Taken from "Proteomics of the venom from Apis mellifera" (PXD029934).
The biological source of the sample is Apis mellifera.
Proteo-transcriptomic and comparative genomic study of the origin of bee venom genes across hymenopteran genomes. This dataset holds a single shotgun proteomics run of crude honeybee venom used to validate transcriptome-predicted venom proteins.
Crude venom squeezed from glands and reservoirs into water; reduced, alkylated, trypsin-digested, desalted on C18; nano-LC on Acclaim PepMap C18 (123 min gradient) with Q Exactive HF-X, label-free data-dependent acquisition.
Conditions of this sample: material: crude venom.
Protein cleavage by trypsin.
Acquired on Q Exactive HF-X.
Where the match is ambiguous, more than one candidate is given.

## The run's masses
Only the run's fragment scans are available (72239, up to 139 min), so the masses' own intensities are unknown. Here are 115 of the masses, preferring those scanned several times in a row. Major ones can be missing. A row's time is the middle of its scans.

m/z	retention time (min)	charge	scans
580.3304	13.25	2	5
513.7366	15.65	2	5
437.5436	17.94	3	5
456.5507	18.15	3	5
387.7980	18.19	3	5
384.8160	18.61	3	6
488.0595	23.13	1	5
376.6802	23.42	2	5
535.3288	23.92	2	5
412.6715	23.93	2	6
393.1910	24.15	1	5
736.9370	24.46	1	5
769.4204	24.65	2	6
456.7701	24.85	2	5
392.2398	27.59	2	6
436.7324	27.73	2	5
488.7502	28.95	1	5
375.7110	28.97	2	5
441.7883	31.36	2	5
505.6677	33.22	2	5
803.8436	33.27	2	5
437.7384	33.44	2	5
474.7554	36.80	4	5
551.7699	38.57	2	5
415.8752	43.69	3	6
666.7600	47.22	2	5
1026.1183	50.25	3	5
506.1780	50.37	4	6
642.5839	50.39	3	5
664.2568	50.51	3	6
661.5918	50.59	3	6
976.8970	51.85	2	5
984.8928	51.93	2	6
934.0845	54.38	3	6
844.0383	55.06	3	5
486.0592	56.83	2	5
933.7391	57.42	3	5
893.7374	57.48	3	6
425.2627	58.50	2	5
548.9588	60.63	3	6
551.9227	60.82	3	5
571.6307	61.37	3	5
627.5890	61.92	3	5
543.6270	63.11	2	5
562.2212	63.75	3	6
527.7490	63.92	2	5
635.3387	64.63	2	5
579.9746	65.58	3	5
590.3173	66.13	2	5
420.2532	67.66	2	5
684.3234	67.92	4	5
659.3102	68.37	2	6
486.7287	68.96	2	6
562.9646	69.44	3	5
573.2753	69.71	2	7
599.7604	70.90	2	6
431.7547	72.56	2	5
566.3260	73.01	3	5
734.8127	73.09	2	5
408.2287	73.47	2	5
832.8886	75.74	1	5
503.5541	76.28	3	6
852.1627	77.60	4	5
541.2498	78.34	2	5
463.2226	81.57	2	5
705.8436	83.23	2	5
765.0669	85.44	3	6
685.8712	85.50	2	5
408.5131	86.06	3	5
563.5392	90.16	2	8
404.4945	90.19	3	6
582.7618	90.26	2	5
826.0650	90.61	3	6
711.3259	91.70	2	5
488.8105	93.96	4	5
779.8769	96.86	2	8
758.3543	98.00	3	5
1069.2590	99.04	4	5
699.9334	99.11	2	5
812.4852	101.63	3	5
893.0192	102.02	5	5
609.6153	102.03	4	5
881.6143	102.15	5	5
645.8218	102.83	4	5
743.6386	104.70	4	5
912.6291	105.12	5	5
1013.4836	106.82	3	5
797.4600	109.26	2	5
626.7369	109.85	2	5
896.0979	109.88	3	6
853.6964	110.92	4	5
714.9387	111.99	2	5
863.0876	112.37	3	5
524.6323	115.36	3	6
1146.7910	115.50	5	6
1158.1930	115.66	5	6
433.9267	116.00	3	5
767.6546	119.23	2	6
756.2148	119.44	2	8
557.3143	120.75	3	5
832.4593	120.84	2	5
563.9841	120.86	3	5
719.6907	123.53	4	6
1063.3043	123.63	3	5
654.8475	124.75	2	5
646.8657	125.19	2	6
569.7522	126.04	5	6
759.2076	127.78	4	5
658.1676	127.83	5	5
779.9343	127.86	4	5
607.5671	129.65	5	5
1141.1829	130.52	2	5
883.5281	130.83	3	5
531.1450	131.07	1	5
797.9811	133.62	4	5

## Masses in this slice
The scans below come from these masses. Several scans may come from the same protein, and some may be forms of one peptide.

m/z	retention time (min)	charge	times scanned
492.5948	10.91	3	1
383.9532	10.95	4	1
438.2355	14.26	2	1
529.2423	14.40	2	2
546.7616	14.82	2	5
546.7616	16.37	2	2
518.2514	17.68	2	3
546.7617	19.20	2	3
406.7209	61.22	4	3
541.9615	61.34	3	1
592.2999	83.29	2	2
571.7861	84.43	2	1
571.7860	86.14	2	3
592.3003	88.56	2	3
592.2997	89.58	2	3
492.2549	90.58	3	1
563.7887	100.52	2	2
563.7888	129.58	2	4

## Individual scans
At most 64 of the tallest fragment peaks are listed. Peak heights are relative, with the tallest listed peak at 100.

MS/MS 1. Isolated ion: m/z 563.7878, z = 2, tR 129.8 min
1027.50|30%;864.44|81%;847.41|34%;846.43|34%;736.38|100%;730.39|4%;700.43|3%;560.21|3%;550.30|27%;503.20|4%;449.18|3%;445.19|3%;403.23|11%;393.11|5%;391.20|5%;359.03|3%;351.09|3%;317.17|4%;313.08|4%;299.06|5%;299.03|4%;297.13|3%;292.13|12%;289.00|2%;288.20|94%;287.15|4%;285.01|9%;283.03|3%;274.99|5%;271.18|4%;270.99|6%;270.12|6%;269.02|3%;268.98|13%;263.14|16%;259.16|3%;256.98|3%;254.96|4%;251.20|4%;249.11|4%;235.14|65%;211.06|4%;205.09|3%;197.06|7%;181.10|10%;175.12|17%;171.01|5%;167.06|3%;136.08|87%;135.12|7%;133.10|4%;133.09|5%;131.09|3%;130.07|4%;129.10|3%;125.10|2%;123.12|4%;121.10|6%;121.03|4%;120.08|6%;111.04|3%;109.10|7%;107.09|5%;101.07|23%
Sequences that fit: {"VYQWFDLR": "near certain, 99%"}
From: Phospholipase A2 (P00630)
Explained peaks: 736.38 -> y5 | 288.20 -> y2 | 136.08 -> imm Y | 864.44 -> y6 | 235.14 -> a2 | 847.41 -> y6-NH3 | 846.43 -> y6-H2O | 1027.50 -> y7 | 550.30 -> y4 | 101.07 -> imm Q | 175.12 -> y1 | 263.14 -> b2 | 292.13 -> internal-YQ | 403.23 -> y3 | 120.08 -> imm F | 391.20 -> b3 | 271.18 -> y2-NH3 | 449.18 -> internal-WFD

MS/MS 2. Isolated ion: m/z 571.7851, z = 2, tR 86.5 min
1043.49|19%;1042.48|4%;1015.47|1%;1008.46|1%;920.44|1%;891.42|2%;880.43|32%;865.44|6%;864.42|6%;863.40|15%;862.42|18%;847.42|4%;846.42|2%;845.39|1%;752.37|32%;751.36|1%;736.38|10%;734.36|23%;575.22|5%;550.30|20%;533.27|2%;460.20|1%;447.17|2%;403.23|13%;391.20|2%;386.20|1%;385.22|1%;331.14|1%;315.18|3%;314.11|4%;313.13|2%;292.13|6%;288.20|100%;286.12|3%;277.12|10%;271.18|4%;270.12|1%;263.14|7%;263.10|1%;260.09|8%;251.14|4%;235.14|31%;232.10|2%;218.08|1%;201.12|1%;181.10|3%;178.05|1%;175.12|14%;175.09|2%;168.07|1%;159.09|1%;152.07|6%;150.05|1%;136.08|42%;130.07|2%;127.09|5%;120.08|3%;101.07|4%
Against scan 1, the neutral mass is about 15.99 Da heavier. Recurring here: that scan's b2, b3, y1, y2, y3 and y4. Moved by the same mass: scan 1's y5 to 752.37, y6 to 880.43, y7 to 1043.49.
Sequences that fit: {"VYQW[Oxidation]FDLR": "very likely, 90%"}
From: Phospholipase A2 (P00630)
Explained peaks: 288.20 -> y2 | 136.08 -> imm Y | 752.37 -> y5 | 880.43 -> y6 | 235.14 -> a2 | 734.36 -> y5-H2O | 550.30 -> y4 | 1043.49 -> y7 | 862.42 -> y6-H2O | 863.40 -> y6-NH3 | 175.12 -> y1 | 403.23 -> y3 | 263.14 -> b2 | 292.13 -> internal-YQ | 271.18 -> y2-NH3 | 120.08 -> imm F | 533.27 -> y4-NH3 | 391.20 -> b3 | 386.20 -> y3-NH3 | 159.09 -> imm W | 263.10 -> internal-FD | 331.14 -> internal-QW[Oxidation] | 385.22 -> y3-H2O

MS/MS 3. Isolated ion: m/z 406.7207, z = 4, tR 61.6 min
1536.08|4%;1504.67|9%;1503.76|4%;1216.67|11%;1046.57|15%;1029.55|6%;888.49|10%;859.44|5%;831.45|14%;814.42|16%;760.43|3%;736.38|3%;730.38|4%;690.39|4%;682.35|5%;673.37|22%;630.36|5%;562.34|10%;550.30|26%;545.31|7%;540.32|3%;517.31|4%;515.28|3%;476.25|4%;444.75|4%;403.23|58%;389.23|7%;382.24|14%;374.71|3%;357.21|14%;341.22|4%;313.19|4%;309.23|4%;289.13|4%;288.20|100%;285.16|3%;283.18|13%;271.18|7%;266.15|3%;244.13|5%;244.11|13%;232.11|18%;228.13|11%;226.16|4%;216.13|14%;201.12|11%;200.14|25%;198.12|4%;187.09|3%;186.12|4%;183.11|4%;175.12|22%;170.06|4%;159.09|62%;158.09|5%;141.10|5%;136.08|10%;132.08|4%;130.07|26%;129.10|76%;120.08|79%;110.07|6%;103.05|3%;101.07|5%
Compared with scan 1, the neutral mass is about 497.29 Da heavier. The peaks in common include scan 1's y1, y2, y3, y4 and y5. Shifted by that mass: that scan's b2 to 760.43 (b6 here), b3 to 888.49 (b7 here).
Sequences that fit: {"SKPK[Carbamidomethyl]VYQWFDLR": "likely, 70%"}
From: Phospholipase A2 (P00630), if the peptide is right
Explained peaks: 288.20 -> y2 | 120.08 -> imm F | 159.09 -> imm W | 403.23 -> y3 | 550.30 -> y4 | 175.12 -> y1 | 673.37 -> internal-PK[Carbamidomethyl]VYQ | 216.13 -> b2 | 382.24 -> internal-PK[Carbamidomethyl]V | 283.18 -> internal-PK[Carbamidomethyl] | 136.08 -> imm Y | 888.49 -> b7 | 271.18 -> y2-NH3 | 545.31 -> internal-PK[Carbamidomethyl]VY | 101.07 -> imm Q | 859.44 -> internal-PK[Carbamidomethyl]VYQW | 158.09 -> y1-NH3 | 198.12 -> b2-H2O | 444.75 -> b7++ | 313.19 -> b3 | 226.16 -> internal-KP | 736.38 -> y5 | 760.43 -> b6

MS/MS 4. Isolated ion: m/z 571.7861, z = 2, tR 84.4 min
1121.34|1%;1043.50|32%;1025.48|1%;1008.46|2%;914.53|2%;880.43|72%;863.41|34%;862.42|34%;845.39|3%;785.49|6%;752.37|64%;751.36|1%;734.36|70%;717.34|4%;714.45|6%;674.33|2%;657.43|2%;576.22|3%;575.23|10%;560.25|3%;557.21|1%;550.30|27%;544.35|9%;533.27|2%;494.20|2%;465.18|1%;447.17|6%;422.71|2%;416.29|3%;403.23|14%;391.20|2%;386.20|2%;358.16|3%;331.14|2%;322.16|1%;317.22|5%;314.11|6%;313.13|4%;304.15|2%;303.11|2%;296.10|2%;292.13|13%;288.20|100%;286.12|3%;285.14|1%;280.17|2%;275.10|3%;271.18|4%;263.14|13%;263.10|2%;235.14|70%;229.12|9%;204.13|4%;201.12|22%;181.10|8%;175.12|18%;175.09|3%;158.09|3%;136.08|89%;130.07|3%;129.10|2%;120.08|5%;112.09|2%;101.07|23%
The same precursor as scan 2, but 2 min earlier. The peaks in common include that scan's b3, y1, y2, y3, y4, y5, y6 and y7.
Sequences that fit: {"VYQW[Oxidation]FDLR": "very likely, 90%"}
From: Phospholipase A2 (P00630)
Explained peaks: 288.20 -> y2 | 136.08 -> imm Y | 880.43 -> y6 | 235.14 -> a2 | 734.36 -> y5-H2O | 752.37 -> y5 | 862.42 -> y6-H2O | 863.41 -> y6-NH3 | 1043.50 -> y7 | 550.30 -> y4 | 201.12 -> internal-DL-CO | 175.12 -> y1 | 403.23 -> y3 | 263.14 -> b2 | 292.13 -> internal-YQ | 229.12 -> internal-DL | 120.08 -> imm F | 271.18 -> y2-NH3 | 158.09 -> y1-NH3 | 331.14 -> internal-QW[Oxidation] | 391.20 -> b3 | 533.27 -> y4-NH3 | 386.20 -> y3-NH3 | 263.10 -> internal-FD | 112.09 -> imm R-NH3 | 494.20 -> internal-YQW[Oxidation] | 465.18 -> internal-W[Oxidation]FD | 1025.48 -> y7-H2O

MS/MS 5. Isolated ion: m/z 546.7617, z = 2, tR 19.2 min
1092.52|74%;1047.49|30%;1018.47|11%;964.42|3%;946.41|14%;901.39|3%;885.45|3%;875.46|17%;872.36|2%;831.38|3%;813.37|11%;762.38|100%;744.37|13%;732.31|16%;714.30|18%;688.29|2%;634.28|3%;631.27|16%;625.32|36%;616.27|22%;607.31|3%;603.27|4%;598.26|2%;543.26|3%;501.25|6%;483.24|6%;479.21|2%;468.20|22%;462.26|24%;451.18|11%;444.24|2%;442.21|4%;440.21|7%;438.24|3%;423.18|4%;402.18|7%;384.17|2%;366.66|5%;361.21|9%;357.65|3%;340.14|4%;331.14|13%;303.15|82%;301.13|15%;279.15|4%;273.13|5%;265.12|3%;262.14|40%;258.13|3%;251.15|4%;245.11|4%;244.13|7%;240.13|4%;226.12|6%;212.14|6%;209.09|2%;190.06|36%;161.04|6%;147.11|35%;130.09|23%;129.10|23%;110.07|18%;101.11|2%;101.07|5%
Sequences that fit: {"[Carbamidomethyl]-C[Carbamidomethyl]LHYTVDK": "very likely, 90%"}
From: Phospholipase A2 (P00630)
Explained peaks: 762.38 -> y6 | 303.15 -> a2 | 1092.52 -> precursor | 262.14 -> y2 | 625.32 -> y5 | 190.06 -> a1 | 147.11 -> y1 | 462.26 -> y4 | 130.09 -> y1-NH3 | 129.10 -> y1-H2O | 468.20 -> b3 | 714.30 -> b5-H2O | 110.07 -> imm H | 875.46 -> y7 | 631.27 -> b4 | 732.31 -> b5 | 301.13 -> internal-HY | 946.41 -> b7 | 331.14 -> b2 | 744.37 -> y6-H2O | 813.37 -> b6-H2O | 361.21 -> y3 | 402.18 -> internal-HYT | 440.21 -> a3 | 244.13 -> y2-H2O | 501.25 -> internal-HYTV | 273.13 -> internal-HY-CO | 366.66 -> b5++ | 245.11 -> y2-NH3 | 603.27 -> a4 | 251.15 -> internal-LH | 357.65 -> b5-H2O++ | 438.24 -> y7++ | 831.38 -> b6 | 265.12 -> internal-YT | 607.31 -> y5-H2O | 384.17 -> internal-HYT-H2O | 479.21 -> internal-YTVD | 444.24 -> y4-H2O | 101.11 -> imm K

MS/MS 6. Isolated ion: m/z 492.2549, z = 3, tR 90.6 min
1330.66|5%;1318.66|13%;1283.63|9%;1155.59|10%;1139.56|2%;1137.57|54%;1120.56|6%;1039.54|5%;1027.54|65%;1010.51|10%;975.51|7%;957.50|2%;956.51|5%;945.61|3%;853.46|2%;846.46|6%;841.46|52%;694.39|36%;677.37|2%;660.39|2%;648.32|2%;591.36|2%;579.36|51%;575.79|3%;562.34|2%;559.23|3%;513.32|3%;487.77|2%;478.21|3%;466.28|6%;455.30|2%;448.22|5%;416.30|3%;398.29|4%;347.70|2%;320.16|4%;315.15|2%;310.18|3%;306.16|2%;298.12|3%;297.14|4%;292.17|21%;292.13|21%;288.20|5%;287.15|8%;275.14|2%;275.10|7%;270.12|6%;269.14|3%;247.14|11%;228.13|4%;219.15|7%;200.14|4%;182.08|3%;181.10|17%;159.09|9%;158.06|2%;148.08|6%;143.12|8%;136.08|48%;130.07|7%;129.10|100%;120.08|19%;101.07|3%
Sequences that fit: {"[Carbamidomethyl]-VYQWFDLRKY": "very likely, 90%"}
From: Phospholipase A2 (P00630)
Explained peaks: 129.10 -> a1 | 1027.54 -> y7 | 841.46 -> y6 | 579.36 -> y4 | 136.08 -> imm Y | 694.39 -> y5 | 292.13 -> internal-YQ | 292.17 -> a2 | 120.08 -> imm F | 1318.66 -> y9 | 1155.59 -> y8 | 1010.51 -> y7-NH3 | 159.09 -> imm W | 287.15 -> internal-QW-CO | 466.28 -> y3 | 448.22 -> b3 | 398.29 -> internal-LRK | 320.16 -> b2 | 513.32 -> internal-DLRK | 101.07 -> imm Q | 310.18 -> y2 | 182.08 -> y1 | 478.21 -> internal-YQW | 677.37 -> y5-NH3 | 562.34 -> y4-NH3 | 347.70 -> y5++ | 315.15 -> internal-QW

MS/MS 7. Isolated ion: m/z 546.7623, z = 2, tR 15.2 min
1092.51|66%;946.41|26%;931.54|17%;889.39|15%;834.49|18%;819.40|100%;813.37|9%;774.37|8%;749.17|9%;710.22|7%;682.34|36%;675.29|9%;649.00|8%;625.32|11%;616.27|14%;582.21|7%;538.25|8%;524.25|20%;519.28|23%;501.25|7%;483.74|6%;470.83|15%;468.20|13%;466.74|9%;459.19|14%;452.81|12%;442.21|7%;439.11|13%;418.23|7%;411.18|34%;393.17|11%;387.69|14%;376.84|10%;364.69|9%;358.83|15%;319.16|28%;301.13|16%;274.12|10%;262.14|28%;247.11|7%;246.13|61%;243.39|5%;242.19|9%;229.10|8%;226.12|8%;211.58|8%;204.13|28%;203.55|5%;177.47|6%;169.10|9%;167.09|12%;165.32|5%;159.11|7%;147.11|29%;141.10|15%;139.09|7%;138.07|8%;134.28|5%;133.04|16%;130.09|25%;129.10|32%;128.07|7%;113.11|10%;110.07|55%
Sequences that fit: {"C[Carbamidomethyl]LHYTVD[Carbamidomethyl]K": "likely, 70%"}
From: Phospholipase A2 (P00630), if the peptide is right
Explained peaks: 819.40 -> y6 | 1092.51 -> precursor | 246.13 -> a2 | 110.07 -> imm H | 682.34 -> y5 | 411.18 -> b3 | 129.10 -> y1-H2O | 147.11 -> y1 | 319.16 -> y2 | 946.41 -> b7 | 130.09 -> y1-NH3 | 519.28 -> y4 | 301.13 -> internal-HY | 133.04 -> a1 | 393.17 -> b3-H2O | 274.12 -> b2 | 675.29 -> b5 | 466.74 -> y7++ | 538.25 -> precursor-NH3++ | 774.37 -> b6 | 418.23 -> y3 | 501.25 -> internal-HYTV

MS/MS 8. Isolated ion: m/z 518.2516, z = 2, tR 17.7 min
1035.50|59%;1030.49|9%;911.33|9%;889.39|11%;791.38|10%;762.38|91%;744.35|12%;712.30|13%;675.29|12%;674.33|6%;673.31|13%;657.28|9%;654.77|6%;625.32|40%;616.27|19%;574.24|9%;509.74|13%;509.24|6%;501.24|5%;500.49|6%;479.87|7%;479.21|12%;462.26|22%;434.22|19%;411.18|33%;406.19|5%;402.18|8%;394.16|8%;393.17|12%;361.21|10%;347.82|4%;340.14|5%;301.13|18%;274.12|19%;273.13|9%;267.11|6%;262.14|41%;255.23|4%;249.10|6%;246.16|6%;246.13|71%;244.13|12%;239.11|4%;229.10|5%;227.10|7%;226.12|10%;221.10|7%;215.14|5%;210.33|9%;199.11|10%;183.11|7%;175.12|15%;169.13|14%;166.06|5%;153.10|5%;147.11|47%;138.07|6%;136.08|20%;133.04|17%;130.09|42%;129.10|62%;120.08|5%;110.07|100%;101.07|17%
Against scan 5, the neutral mass is about 57.02 Da lighter. Recurring here: scan 5's y1, y2, y3, y4, y5 and y6. Moved by the same mass: that scan's b2 to 274.12, b3 to 411.18, b4 to 574.24, b5 to 675.29, b7 to 889.39.
Sequences that fit: {"C[Carbamidomethyl]LHYTVDK": "near certain, 99%"}
From: Phospholipase A2 (P00630)
Explained peaks: 110.07 -> imm H | 762.38 -> y6 | 246.13 -> a2 | 129.10 -> y1-H2O | 1035.50 -> precursor | 147.11 -> y1 | 130.09 -> y1-NH3 | 262.14 -> y2 | 625.32 -> y5 | 411.18 -> b3 | 462.26 -> y4 | 136.08 -> imm Y | 274.12 -> b2 | 301.13 -> internal-HY | 133.04 -> a1 | 509.74 -> precursor-NH3++ | 393.17 -> b3-H2O | 675.29 -> b5 | 244.13 -> y2-H2O | 889.39 -> b7 | 361.21 -> y3 | 657.28 -> b5-H2O | 574.24 -> b4 | 273.13 -> internal-HY-CO | 402.18 -> internal-HYT | 509.24 -> precursor-H2O++ | 501.24 -> internal-HYTV

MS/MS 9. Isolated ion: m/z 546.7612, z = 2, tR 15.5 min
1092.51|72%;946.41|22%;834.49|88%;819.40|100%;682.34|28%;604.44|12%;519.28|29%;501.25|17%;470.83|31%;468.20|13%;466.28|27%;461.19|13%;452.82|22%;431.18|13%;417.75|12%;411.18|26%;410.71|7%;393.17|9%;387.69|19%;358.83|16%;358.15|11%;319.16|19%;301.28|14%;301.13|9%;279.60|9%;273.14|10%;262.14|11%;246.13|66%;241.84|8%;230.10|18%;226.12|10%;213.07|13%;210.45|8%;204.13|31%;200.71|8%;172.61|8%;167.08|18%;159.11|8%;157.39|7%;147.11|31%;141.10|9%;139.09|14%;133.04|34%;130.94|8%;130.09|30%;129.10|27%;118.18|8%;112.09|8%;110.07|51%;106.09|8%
Compared with scan 8, this peptide measures about 57.02 Da heavier. Shared peaks include scan 8's b3 and y1. Shifted by that mass: that scan's b7 to 946.41, y2 to 319.16, y4 to 519.28, y5 to 682.34, y6 to 819.40.
Sequences that fit: {"C[Carbamidomethyl]LHYTVD[Carbamidomethyl]K": "likely, 70%"}
From: Phospholipase A2 (P00630), if the peptide is right
Explained peaks: 819.40 -> y6 | 1092.51 -> precursor | 246.13 -> a2 | 110.07 -> imm H | 133.04 -> a1 | 147.11 -> y1 | 130.09 -> y1-NH3 | 519.28 -> y4 | 682.34 -> y5 | 129.10 -> y1-H2O | 411.18 -> b3 | 946.41 -> b7 | 319.16 -> y2 | 501.25 -> internal-HYTV | 273.14 -> internal-HY-CO | 393.17 -> b3-H2O | 301.13 -> internal-HY

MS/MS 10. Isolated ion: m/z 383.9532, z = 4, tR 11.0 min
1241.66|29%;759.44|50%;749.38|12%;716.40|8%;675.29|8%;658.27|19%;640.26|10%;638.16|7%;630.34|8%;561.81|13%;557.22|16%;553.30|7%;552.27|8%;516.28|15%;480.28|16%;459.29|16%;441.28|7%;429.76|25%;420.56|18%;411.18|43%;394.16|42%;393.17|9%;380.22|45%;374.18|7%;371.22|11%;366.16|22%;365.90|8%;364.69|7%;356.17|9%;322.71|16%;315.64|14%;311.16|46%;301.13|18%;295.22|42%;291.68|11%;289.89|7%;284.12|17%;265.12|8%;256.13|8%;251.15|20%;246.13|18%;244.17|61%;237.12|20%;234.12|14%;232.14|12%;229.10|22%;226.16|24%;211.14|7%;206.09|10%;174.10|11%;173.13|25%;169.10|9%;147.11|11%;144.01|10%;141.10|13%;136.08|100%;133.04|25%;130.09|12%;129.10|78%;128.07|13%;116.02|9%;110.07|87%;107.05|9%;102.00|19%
Against scan 8, the neutral mass is about 497.30 Da heavier. Recurring here: scan 8's b3, b5 and y1. Shifted by that mass: that scan's y2 to 759.44 (y6 here).
Sequences that fit: {"C[Carbamidomethyl]LHYTVDK[Carbamidomethyl]SKPK": "very likely, 85%"}
From: Phospholipase A2 (P00630)
Explained peaks: 136.08 -> imm Y | 110.07 -> imm H | 129.10 -> y1-H2O | 244.17 -> y2 | 759.44 -> y6 | 380.22 -> y6++ | 411.18 -> b3 | 1241.66 -> y10-H2O | 133.04 -> a1 | 429.76 -> y7++ | 226.16 -> y2-H2O | 237.12 -> internal-YT-CO | 251.15 -> internal-LH | 246.13 -> a2 | 301.13 -> internal-HY | 420.56 -> y10+++ | 459.29 -> y4 | 322.71 -> y5++ | 480.28 -> y8++ | 516.28 -> internal-DK[Carbamidomethyl]SK | 561.81 -> y9++ | 130.09 -> y1-NH3 | 371.22 -> y6-H2O++ | 147.11 -> y1 | 206.09 -> b3++ | 393.17 -> b3-H2O | 630.34 -> y10++ | 675.29 -> b5 | 265.12 -> internal-YT | 553.30 -> y9-NH3++ | 441.28 -> y4-H2O

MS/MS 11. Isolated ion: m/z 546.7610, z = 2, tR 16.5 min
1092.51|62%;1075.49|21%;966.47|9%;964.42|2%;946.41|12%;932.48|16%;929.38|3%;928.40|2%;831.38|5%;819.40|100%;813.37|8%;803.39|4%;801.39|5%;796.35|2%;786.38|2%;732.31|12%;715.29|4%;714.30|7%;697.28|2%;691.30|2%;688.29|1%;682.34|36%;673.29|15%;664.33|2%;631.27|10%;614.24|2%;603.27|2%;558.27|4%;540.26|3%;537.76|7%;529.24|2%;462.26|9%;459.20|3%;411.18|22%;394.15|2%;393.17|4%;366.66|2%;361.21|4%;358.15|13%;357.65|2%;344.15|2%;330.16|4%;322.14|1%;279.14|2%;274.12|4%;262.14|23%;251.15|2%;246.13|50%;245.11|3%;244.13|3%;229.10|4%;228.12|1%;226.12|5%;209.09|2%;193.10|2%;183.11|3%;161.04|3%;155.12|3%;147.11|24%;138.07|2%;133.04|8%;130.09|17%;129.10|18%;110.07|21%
Sequences that fit: no reliable match

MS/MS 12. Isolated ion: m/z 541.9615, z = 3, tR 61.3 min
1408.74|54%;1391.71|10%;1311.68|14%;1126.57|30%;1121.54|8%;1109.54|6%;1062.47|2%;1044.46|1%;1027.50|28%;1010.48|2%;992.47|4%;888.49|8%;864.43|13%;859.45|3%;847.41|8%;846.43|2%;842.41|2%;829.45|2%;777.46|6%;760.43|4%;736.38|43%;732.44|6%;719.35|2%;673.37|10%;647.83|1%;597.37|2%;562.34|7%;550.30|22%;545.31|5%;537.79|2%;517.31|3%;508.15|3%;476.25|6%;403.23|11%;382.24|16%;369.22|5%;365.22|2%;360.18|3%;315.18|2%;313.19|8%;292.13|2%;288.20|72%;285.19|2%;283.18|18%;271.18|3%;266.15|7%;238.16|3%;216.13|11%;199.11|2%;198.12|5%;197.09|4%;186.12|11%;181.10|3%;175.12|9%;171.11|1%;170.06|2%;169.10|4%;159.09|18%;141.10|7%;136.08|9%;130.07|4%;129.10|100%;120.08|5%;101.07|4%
Relative to scan 1, this peptide measures about 497.30 Da heavier. The peaks in common include that scan's y1, y2, y3, y4, y5, y6 and y7. Shifted by that mass: scan 1's b2 to 760.43 (b6 here), b3 to 888.49 (b7 here).
Sequences that fit: {"SKPK[Carbamidomethyl]VYQWFDLR": "very likely, 90%"}
From: Phospholipase A2 (P00630)
Explained peaks: 288.20 -> y2 | 1408.74 -> y10 | 736.38 -> y5 | 1126.57 -> y8 | 1027.50 -> y7 | 550.30 -> y4 | 283.18 -> internal-PK[Carbamidomethyl] | 159.09 -> imm W | 382.24 -> internal-PK[Carbamidomethyl]V | 1311.68 -> y9 | 864.43 -> y6 | 216.13 -> b2 | 403.23 -> y3 | 673.37 -> internal-PK[Carbamidomethyl]VYQ | 1391.71 -> y10-NH3 | 175.12 -> y1 | 136.08 -> imm Y | 847.41 -> y6-NH3 | 313.19 -> b3 | 888.49 -> b7 | 1109.54 -> y8-NH3 | 732.44 -> a6 | 120.08 -> imm F | 198.12 -> b2-H2O | 545.31 -> internal-PK[Carbamidomethyl]VY | 101.07 -> imm Q | 760.43 -> b6 | 859.45 -> internal-PK[Carbamidomethyl]VYQW | 360.18 -> y5-NH3++ | 271.18 -> y2-NH3 | 719.35 -> y5-NH3 | 199.11 -> b2-NH3 | 292.13 -> internal-YQ | 285.19 -> a3 | 846.43 -> y6-H2O | 597.37 -> b5 | 1010.48 -> y7-NH3 | 537.79 -> b8++ | 647.83 -> y9-NH3++

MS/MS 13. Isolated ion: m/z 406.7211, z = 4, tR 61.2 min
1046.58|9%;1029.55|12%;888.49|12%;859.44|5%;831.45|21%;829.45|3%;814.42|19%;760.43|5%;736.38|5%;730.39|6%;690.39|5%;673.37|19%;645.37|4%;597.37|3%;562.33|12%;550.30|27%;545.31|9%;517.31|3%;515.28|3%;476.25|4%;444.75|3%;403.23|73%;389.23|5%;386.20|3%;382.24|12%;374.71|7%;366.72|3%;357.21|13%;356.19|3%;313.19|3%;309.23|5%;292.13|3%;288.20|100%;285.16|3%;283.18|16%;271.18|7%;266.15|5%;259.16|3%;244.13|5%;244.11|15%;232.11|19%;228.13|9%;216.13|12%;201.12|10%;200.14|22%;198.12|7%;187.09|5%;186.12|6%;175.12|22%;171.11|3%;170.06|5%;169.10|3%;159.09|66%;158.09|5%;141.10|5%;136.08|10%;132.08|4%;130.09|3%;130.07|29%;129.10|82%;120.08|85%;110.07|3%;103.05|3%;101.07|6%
The same neutral mass as scan 12, at another charge and at about the same time. Shared peaks include scan 12's b5, b6, b7, y1, y2, y3, y4 and y5.
Sequences that fit: {"SKPK[Carbamidomethyl]VYQWFDLR": "likely, 70%"}
From: Phospholipase A2 (P00630), if the peptide is right
Explained peaks: 288.20 -> y2 | 120.08 -> imm F | 403.23 -> y3 | 159.09 -> imm W | 550.30 -> y4 | 175.12 -> y1 | 673.37 -> internal-PK[Carbamidomethyl]VYQ | 283.18 -> internal-PK[Carbamidomethyl] | 382.24 -> internal-PK[Carbamidomethyl]V | 216.13 -> b2 | 888.49 -> b7 | 136.08 -> imm Y | 545.31 -> internal-PK[Carbamidomethyl]VY | 271.18 -> y2-NH3 | 198.12 -> b2-H2O | 101.07 -> imm Q | 158.09 -> y1-NH3 | 736.38 -> y5 | 859.44 -> internal-PK[Carbamidomethyl]VYQW | 760.43 -> b6 | 386.20 -> y3-NH3 | 597.37 -> b5 | 292.13 -> internal-YQ | 444.75 -> b7++ | 313.19 -> b3

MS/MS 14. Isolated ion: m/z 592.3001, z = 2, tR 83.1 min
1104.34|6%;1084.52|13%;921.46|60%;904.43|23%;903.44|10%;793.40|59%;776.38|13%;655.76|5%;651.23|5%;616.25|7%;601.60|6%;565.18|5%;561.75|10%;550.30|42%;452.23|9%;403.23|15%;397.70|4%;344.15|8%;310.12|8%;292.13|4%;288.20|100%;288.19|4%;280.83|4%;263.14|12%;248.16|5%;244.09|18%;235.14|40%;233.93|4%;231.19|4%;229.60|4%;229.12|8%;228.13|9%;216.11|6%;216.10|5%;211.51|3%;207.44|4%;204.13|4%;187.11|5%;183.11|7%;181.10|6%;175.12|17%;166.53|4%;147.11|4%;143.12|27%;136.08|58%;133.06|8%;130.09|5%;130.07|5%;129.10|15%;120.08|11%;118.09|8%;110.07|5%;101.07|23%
Sequences that fit: unassigned

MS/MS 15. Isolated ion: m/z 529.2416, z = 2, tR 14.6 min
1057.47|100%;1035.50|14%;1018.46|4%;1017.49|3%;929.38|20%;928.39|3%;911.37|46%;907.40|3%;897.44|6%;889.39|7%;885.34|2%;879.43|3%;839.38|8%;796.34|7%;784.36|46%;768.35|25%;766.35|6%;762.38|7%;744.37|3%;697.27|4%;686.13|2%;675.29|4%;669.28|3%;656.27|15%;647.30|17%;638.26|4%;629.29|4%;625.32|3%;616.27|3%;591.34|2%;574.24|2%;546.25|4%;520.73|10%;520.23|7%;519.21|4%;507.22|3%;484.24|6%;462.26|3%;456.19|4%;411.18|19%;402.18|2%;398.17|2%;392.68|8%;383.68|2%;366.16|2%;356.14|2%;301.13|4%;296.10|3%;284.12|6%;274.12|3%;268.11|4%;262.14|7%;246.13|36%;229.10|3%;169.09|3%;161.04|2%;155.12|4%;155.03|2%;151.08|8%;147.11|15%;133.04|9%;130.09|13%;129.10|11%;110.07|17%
Compared with scan 8, this peptide measures about 21.98 Da heavier. The peaks in common include that scan's b2, b3, b4, b5 and y1. Shifted by that mass: scan 8's b7 to 911.37, y2 to 284.12, y4 to 484.24, y5 to 647.30, y6 to 784.36.
Sequences that fit: {"C[Carbamidomethyl]LHYTVDK plus a sodium ion in place of a proton (+21.982 Da), site not determined": "very likely, 90%"}
From: Phospholipase A2 (P00630)
Explained peaks: 1057.47 -> precursor | 784.36 -> y6 | 911.37 -> b7 | 246.13 -> a2 | 411.18 -> b3 | 110.07 -> imm H | 647.30 -> y5 | 147.11 -> y1 | 130.09 -> y1-NH3 | 129.10 -> y1-H2O | 520.73 -> precursor-NH3++ | 133.04 -> a1 | 392.68 -> y6++ | 520.23 -> precursor-H2O++ | 766.35 -> y6-H2O | 484.24 -> y4 | 284.12 -> y2 | 897.44 -> y7 | 675.29 -> b5 | 456.19 -> b7++ | 629.29 -> y5-H2O | 301.13 -> internal-HY | 546.25 -> a4 | 274.12 -> b2 | 879.43 -> y7-H2O | 402.18 -> internal-HYT | 383.68 -> y6-H2O++ | 574.24 -> b4

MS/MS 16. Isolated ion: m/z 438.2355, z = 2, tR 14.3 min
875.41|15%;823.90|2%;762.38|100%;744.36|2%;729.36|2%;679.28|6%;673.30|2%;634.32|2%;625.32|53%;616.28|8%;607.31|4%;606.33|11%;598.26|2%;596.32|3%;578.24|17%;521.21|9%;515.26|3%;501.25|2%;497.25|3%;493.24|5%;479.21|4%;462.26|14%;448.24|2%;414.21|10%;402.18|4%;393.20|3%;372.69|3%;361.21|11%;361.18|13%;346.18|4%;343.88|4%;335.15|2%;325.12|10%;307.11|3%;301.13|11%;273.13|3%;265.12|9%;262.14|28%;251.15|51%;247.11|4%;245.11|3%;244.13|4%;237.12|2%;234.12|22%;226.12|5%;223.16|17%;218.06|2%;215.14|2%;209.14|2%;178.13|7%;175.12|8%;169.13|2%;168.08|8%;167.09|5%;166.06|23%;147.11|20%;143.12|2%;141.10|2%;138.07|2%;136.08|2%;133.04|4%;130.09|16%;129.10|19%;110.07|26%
Against scan 8, this peptide measures about 160.03 Da lighter. Recurring here: scan 8's y1, y2, y3, y4, y5 and y6. Moved by the same mass: scan 8's b3 to 251.15 (b2 here), b4 to 414.21 (b3 here), b5 to 515.26 (b4 here), b7 to 729.36 (b6 here).
Sequences that fit: {"LHYTVDK": "near certain, 99%"}
From: Phospholipase A2 (P00630)
Explained peaks: 762.38 -> y6 | 625.32 -> y5 | 251.15 -> b2 | 262.14 -> y2 | 110.07 -> imm H | 147.11 -> y1 | 129.10 -> y1-H2O | 223.16 -> a2 | 130.09 -> y1-NH3 | 462.26 -> y4 | 361.21 -> y3 | 301.13 -> internal-HY | 414.21 -> b3 | 265.12 -> internal-YT | 479.21 -> internal-YTVD | 607.31 -> y5-H2O | 402.18 -> internal-HYT | 247.11 -> internal-YT-H2O | 244.13 -> y2-H2O | 273.13 -> internal-HY-CO | 515.26 -> b4 | 497.25 -> b4-H2O | 372.69 -> y6-H2O++ | 596.32 -> b5-H2O | 245.11 -> y2-NH3 | 729.36 -> b6 | 501.25 -> internal-HYTV | 136.08 -> imm Y | 237.12 -> internal-YT-CO | 744.36 -> y6-H2O

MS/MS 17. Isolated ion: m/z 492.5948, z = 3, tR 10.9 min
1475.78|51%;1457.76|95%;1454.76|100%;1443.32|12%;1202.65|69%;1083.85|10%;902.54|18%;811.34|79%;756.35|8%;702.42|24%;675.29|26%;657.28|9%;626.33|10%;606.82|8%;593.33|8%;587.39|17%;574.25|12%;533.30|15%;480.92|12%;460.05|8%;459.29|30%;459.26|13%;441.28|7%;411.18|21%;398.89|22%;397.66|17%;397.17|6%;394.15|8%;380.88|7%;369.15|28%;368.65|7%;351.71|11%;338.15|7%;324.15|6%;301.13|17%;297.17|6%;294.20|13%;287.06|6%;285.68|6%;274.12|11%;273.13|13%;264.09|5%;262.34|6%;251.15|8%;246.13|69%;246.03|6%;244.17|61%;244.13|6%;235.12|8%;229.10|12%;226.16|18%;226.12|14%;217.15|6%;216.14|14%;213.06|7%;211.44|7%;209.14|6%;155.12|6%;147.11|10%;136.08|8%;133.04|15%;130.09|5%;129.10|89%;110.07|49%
Relative to scan 10, the neutral mass is about 57.02 Da lighter. The peaks in common include that scan's b3, b5, y1, y2 and y4. Shifted by that mass, divided by the ion's charge: that scan's y5++ to 294.20, y6 to 702.42, y6++ to 351.71, y9++ to 533.30.
Sequences that fit: {"C[Carbamidomethyl]LHYTVDKSKPK": "near certain, 99%"}
From: Phospholipase A2 (P00630)
Explained peaks: 129.10 -> y1-H2O | 246.13 -> a2 | 1202.65 -> y10 | 244.17 -> y2 | 1475.78 -> precursor | 110.07 -> imm H | 459.29 -> y4 | 675.29 -> b5 | 702.42 -> y6 | 411.18 -> b3 | 226.16 -> y2-H2O | 902.54 -> y8 | 587.39 -> y5 | 301.13 -> internal-HY | 533.30 -> y9++ | 133.04 -> a1 | 216.14 -> internal-KS | 294.20 -> y5++ | 273.13 -> internal-HY-CO | 459.26 -> internal-DKSK | 574.25 -> b4 | 274.12 -> b2 | 351.71 -> y6++ | 147.11 -> y1 | 657.28 -> b5-H2O | 756.35 -> b6-H2O | 251.15 -> internal-LH | 136.08 -> imm Y | 338.15 -> b5++ | 441.28 -> y4-H2O | 244.13 -> internal-DK | 285.68 -> y5-NH3++ | 130.09 -> y1-NH3

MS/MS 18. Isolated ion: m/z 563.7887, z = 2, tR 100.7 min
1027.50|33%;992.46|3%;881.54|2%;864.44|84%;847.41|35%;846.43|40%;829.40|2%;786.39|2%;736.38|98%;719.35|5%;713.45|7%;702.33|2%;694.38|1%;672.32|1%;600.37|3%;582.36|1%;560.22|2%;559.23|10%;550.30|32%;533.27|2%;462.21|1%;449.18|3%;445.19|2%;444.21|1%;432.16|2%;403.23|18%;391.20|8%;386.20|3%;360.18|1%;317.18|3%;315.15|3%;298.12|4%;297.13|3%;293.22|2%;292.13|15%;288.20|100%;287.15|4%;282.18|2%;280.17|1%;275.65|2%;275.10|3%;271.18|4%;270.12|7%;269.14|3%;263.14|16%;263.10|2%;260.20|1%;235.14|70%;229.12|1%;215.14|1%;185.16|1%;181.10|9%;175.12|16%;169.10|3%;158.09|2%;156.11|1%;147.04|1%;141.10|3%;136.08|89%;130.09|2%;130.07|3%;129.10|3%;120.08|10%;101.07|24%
The same precursor as scan 1, but 29 min earlier. Recurring here: scan 1's b3, y1, y2, y3, y4, y5, y6 and y7.
Sequences that fit: {"VYQWFDLR": "near certain, 99%"}
From: Phospholipase A2 (P00630)
Explained peaks: 288.20 -> y2 | 736.38 -> y5 | 136.08 -> imm Y | 864.44 -> y6 | 235.14 -> a2 | 846.43 -> y6-H2O | 847.41 -> y6-NH3 | 1027.50 -> y7 | 550.30 -> y4 | 101.07 -> imm Q | 403.23 -> y3 | 175.12 -> y1 | 263.14 -> b2 | 292.13 -> internal-YQ | 120.08 -> imm F | 391.20 -> b3 | 719.35 -> y5-NH3 | 287.15 -> internal-QW-CO | 271.18 -> y2-NH3 | 315.15 -> internal-QW | 386.20 -> y3-NH3 | 449.18 -> internal-WFD | 275.65 -> y4++ | 263.10 -> internal-FD | 158.09 -> y1-NH3 | 533.27 -> y4-NH3 | 462.21 -> internal-QWF | 229.12 -> internal-DL | 360.18 -> y5-NH3++

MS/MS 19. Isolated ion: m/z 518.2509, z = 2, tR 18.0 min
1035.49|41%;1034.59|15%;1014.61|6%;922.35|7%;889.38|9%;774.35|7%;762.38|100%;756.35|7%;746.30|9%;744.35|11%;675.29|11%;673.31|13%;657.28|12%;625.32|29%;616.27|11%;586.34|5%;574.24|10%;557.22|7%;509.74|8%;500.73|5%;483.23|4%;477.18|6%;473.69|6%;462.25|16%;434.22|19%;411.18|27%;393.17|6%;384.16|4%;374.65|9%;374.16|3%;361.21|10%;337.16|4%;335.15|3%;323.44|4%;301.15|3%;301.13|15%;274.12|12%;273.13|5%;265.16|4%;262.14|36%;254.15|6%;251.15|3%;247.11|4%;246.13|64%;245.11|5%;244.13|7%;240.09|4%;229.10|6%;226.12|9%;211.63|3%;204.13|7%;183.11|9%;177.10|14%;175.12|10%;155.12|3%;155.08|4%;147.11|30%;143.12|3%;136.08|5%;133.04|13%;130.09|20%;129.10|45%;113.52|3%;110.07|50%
The same precursor as scan 8 and at about the same time. Shared peaks include scan 8's b5, b7, y1, y2, y3, y4, y5 and y6.
Sequences that fit: {"C[Carbamidomethyl]LHYTVDK": "near certain, 99%"}
From: Phospholipase A2 (P00630)
Explained peaks: 762.38 -> y6 | 246.13 -> a2 | 110.07 -> imm H | 129.10 -> y1-H2O | 1035.49 -> precursor | 262.14 -> y2 | 147.11 -> y1 | 625.32 -> y5 | 411.18 -> b3 | 130.09 -> y1-NH3 | 462.25 -> y4 | 301.13 -> internal-HY | 133.04 -> a1 | 274.12 -> b2 | 657.28 -> b5-H2O | 675.29 -> b5 | 574.24 -> b4 | 361.21 -> y3 | 889.38 -> b7 | 509.74 -> precursor-NH3++ | 756.35 -> b6-H2O | 244.13 -> y2-H2O | 774.35 -> b6 | 393.17 -> b3-H2O | 273.13 -> internal-HY-CO | 136.08 -> imm Y | 245.11 -> y2-NH3 | 251.15 -> internal-LH

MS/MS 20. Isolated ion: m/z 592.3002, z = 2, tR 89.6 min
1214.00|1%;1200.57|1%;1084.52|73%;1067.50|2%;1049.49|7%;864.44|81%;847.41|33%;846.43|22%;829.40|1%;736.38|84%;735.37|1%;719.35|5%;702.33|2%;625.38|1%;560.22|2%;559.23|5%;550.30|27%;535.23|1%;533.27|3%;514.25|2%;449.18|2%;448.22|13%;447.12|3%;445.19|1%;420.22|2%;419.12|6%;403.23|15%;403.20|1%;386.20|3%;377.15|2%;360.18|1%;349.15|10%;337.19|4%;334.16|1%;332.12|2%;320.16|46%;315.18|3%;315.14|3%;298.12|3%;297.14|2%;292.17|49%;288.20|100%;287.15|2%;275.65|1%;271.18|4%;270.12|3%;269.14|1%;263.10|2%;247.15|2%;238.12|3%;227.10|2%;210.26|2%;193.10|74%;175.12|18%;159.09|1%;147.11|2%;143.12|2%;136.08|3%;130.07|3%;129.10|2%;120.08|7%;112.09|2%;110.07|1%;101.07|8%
Sequences that fit: none found

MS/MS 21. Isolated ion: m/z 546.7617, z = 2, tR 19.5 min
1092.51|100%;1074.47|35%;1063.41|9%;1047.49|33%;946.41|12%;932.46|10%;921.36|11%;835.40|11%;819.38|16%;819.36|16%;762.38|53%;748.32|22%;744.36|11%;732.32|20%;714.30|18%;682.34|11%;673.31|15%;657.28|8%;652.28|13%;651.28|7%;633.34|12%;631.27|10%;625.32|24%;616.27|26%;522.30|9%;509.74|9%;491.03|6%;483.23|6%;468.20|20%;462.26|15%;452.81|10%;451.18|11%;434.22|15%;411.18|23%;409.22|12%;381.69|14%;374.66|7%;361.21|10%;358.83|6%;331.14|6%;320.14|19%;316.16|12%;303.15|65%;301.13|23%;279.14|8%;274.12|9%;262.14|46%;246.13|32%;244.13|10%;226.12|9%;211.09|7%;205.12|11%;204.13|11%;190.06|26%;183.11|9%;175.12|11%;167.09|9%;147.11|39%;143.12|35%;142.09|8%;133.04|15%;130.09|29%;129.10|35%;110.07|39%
The same precursor as scan 5 and at about the same time. Recurring here: scan 5's b5, b7, y1, y2, y3, y4, y5 and y6.
Sequences that fit: {"[Carbamidomethyl]-C[Carbamidomethyl]LHYTVDK": "likely, 70%"}
From: Phospholipase A2 (P00630), if the peptide is right
Explained peaks: 1092.51 -> precursor | 303.15 -> a2 | 762.38 -> y6 | 262.14 -> y2 | 110.07 -> imm H | 147.11 -> y1 | 129.10 -> y1-H2O | 130.09 -> y1-NH3 | 190.06 -> a1 | 625.32 -> y5 | 732.32 -> b5 | 468.20 -> b3 | 714.30 -> b5-H2O | 133.04 -> imm C(cam) | 462.26 -> y4 | 381.69 -> y6++ | 946.41 -> b7 | 744.36 -> y6-H2O | 361.21 -> y3 | 631.27 -> b4 | 244.13 -> y2-H2O | 331.14 -> b2

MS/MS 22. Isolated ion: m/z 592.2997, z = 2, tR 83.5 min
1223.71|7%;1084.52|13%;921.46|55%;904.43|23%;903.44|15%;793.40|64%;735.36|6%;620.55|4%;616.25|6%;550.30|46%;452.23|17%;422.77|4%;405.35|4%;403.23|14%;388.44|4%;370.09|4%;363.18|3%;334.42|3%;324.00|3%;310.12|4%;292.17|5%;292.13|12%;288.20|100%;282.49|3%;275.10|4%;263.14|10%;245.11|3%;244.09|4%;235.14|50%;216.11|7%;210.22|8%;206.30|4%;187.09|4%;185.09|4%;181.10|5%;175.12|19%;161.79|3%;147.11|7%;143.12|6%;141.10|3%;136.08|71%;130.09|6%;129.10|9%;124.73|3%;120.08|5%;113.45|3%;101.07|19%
Sequences that fit: no reliable match

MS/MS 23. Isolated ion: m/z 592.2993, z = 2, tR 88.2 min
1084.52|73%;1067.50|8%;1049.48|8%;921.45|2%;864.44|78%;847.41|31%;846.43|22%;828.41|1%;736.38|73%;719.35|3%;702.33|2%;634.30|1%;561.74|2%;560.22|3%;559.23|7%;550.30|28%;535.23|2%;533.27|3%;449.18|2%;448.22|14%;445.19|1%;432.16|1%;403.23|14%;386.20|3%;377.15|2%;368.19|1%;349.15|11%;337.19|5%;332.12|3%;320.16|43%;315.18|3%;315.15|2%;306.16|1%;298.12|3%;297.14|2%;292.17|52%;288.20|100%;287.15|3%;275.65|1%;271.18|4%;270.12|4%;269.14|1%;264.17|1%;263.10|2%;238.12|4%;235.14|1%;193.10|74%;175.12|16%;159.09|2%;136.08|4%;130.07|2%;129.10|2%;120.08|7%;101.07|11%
Sequences that fit: no peptide assigned

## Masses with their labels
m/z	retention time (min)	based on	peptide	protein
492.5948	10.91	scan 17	C[Carbamidomethyl]LHYTVDKSKPK	Phospholipase A2 (P00630)
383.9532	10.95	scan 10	C[Carbamidomethyl]LHYTVDK[Carbamidomethyl]SKPK	Phospholipase A2 (P00630)
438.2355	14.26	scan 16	LHYTVDK	Phospholipase A2 (P00630)
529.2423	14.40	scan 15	C[Carbamidomethyl]LHYTVDK plus a sodium ion in place of a proton (+21.982 Da), site not determined	Phospholipase A2 (P00630)
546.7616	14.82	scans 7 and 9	C[Carbamidomethyl]LHYTVD[Carbamidomethyl]K (uncertain)	Phospholipase A2 (P00630), if the peptide is right
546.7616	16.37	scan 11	unknown	-
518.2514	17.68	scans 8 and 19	C[Carbamidomethyl]LHYTVDK	Phospholipase A2 (P00630)
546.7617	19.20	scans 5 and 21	[Carbamidomethyl]-C[Carbamidomethyl]LHYTVDK	Phospholipase A2 (P00630)
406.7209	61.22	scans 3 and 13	SKPK[Carbamidomethyl]VYQWFDLR (uncertain)	Phospholipase A2 (P00630), if the peptide is right
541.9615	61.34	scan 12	SKPK[Carbamidomethyl]VYQWFDLR	Phospholipase A2 (P00630)
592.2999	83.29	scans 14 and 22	unknown	-
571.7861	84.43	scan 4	VYQW[Oxidation]FDLR	Phospholipase A2 (P00630)
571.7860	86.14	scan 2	VYQW[Oxidation]FDLR	Phospholipase A2 (P00630)
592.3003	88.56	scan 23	unknown	-
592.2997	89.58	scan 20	unknown	-
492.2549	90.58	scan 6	[Carbamidomethyl]-VYQWFDLRKY	Phospholipase A2 (P00630)
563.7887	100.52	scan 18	VYQWFDLR	Phospholipase A2 (P00630)
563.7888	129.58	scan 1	VYQWFDLR	Phospholipase A2 (P00630)

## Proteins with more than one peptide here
- Scans 1, 2, 4, 5, 6, 8, 10, 12, 15, 16, 17, 18 and 19: 6 peptides of Phospholipase A2 (P00630). These scans cover residues 146-167 of its 167 residues. Scans 3, 7, 9, 13 and 21 may belong here too.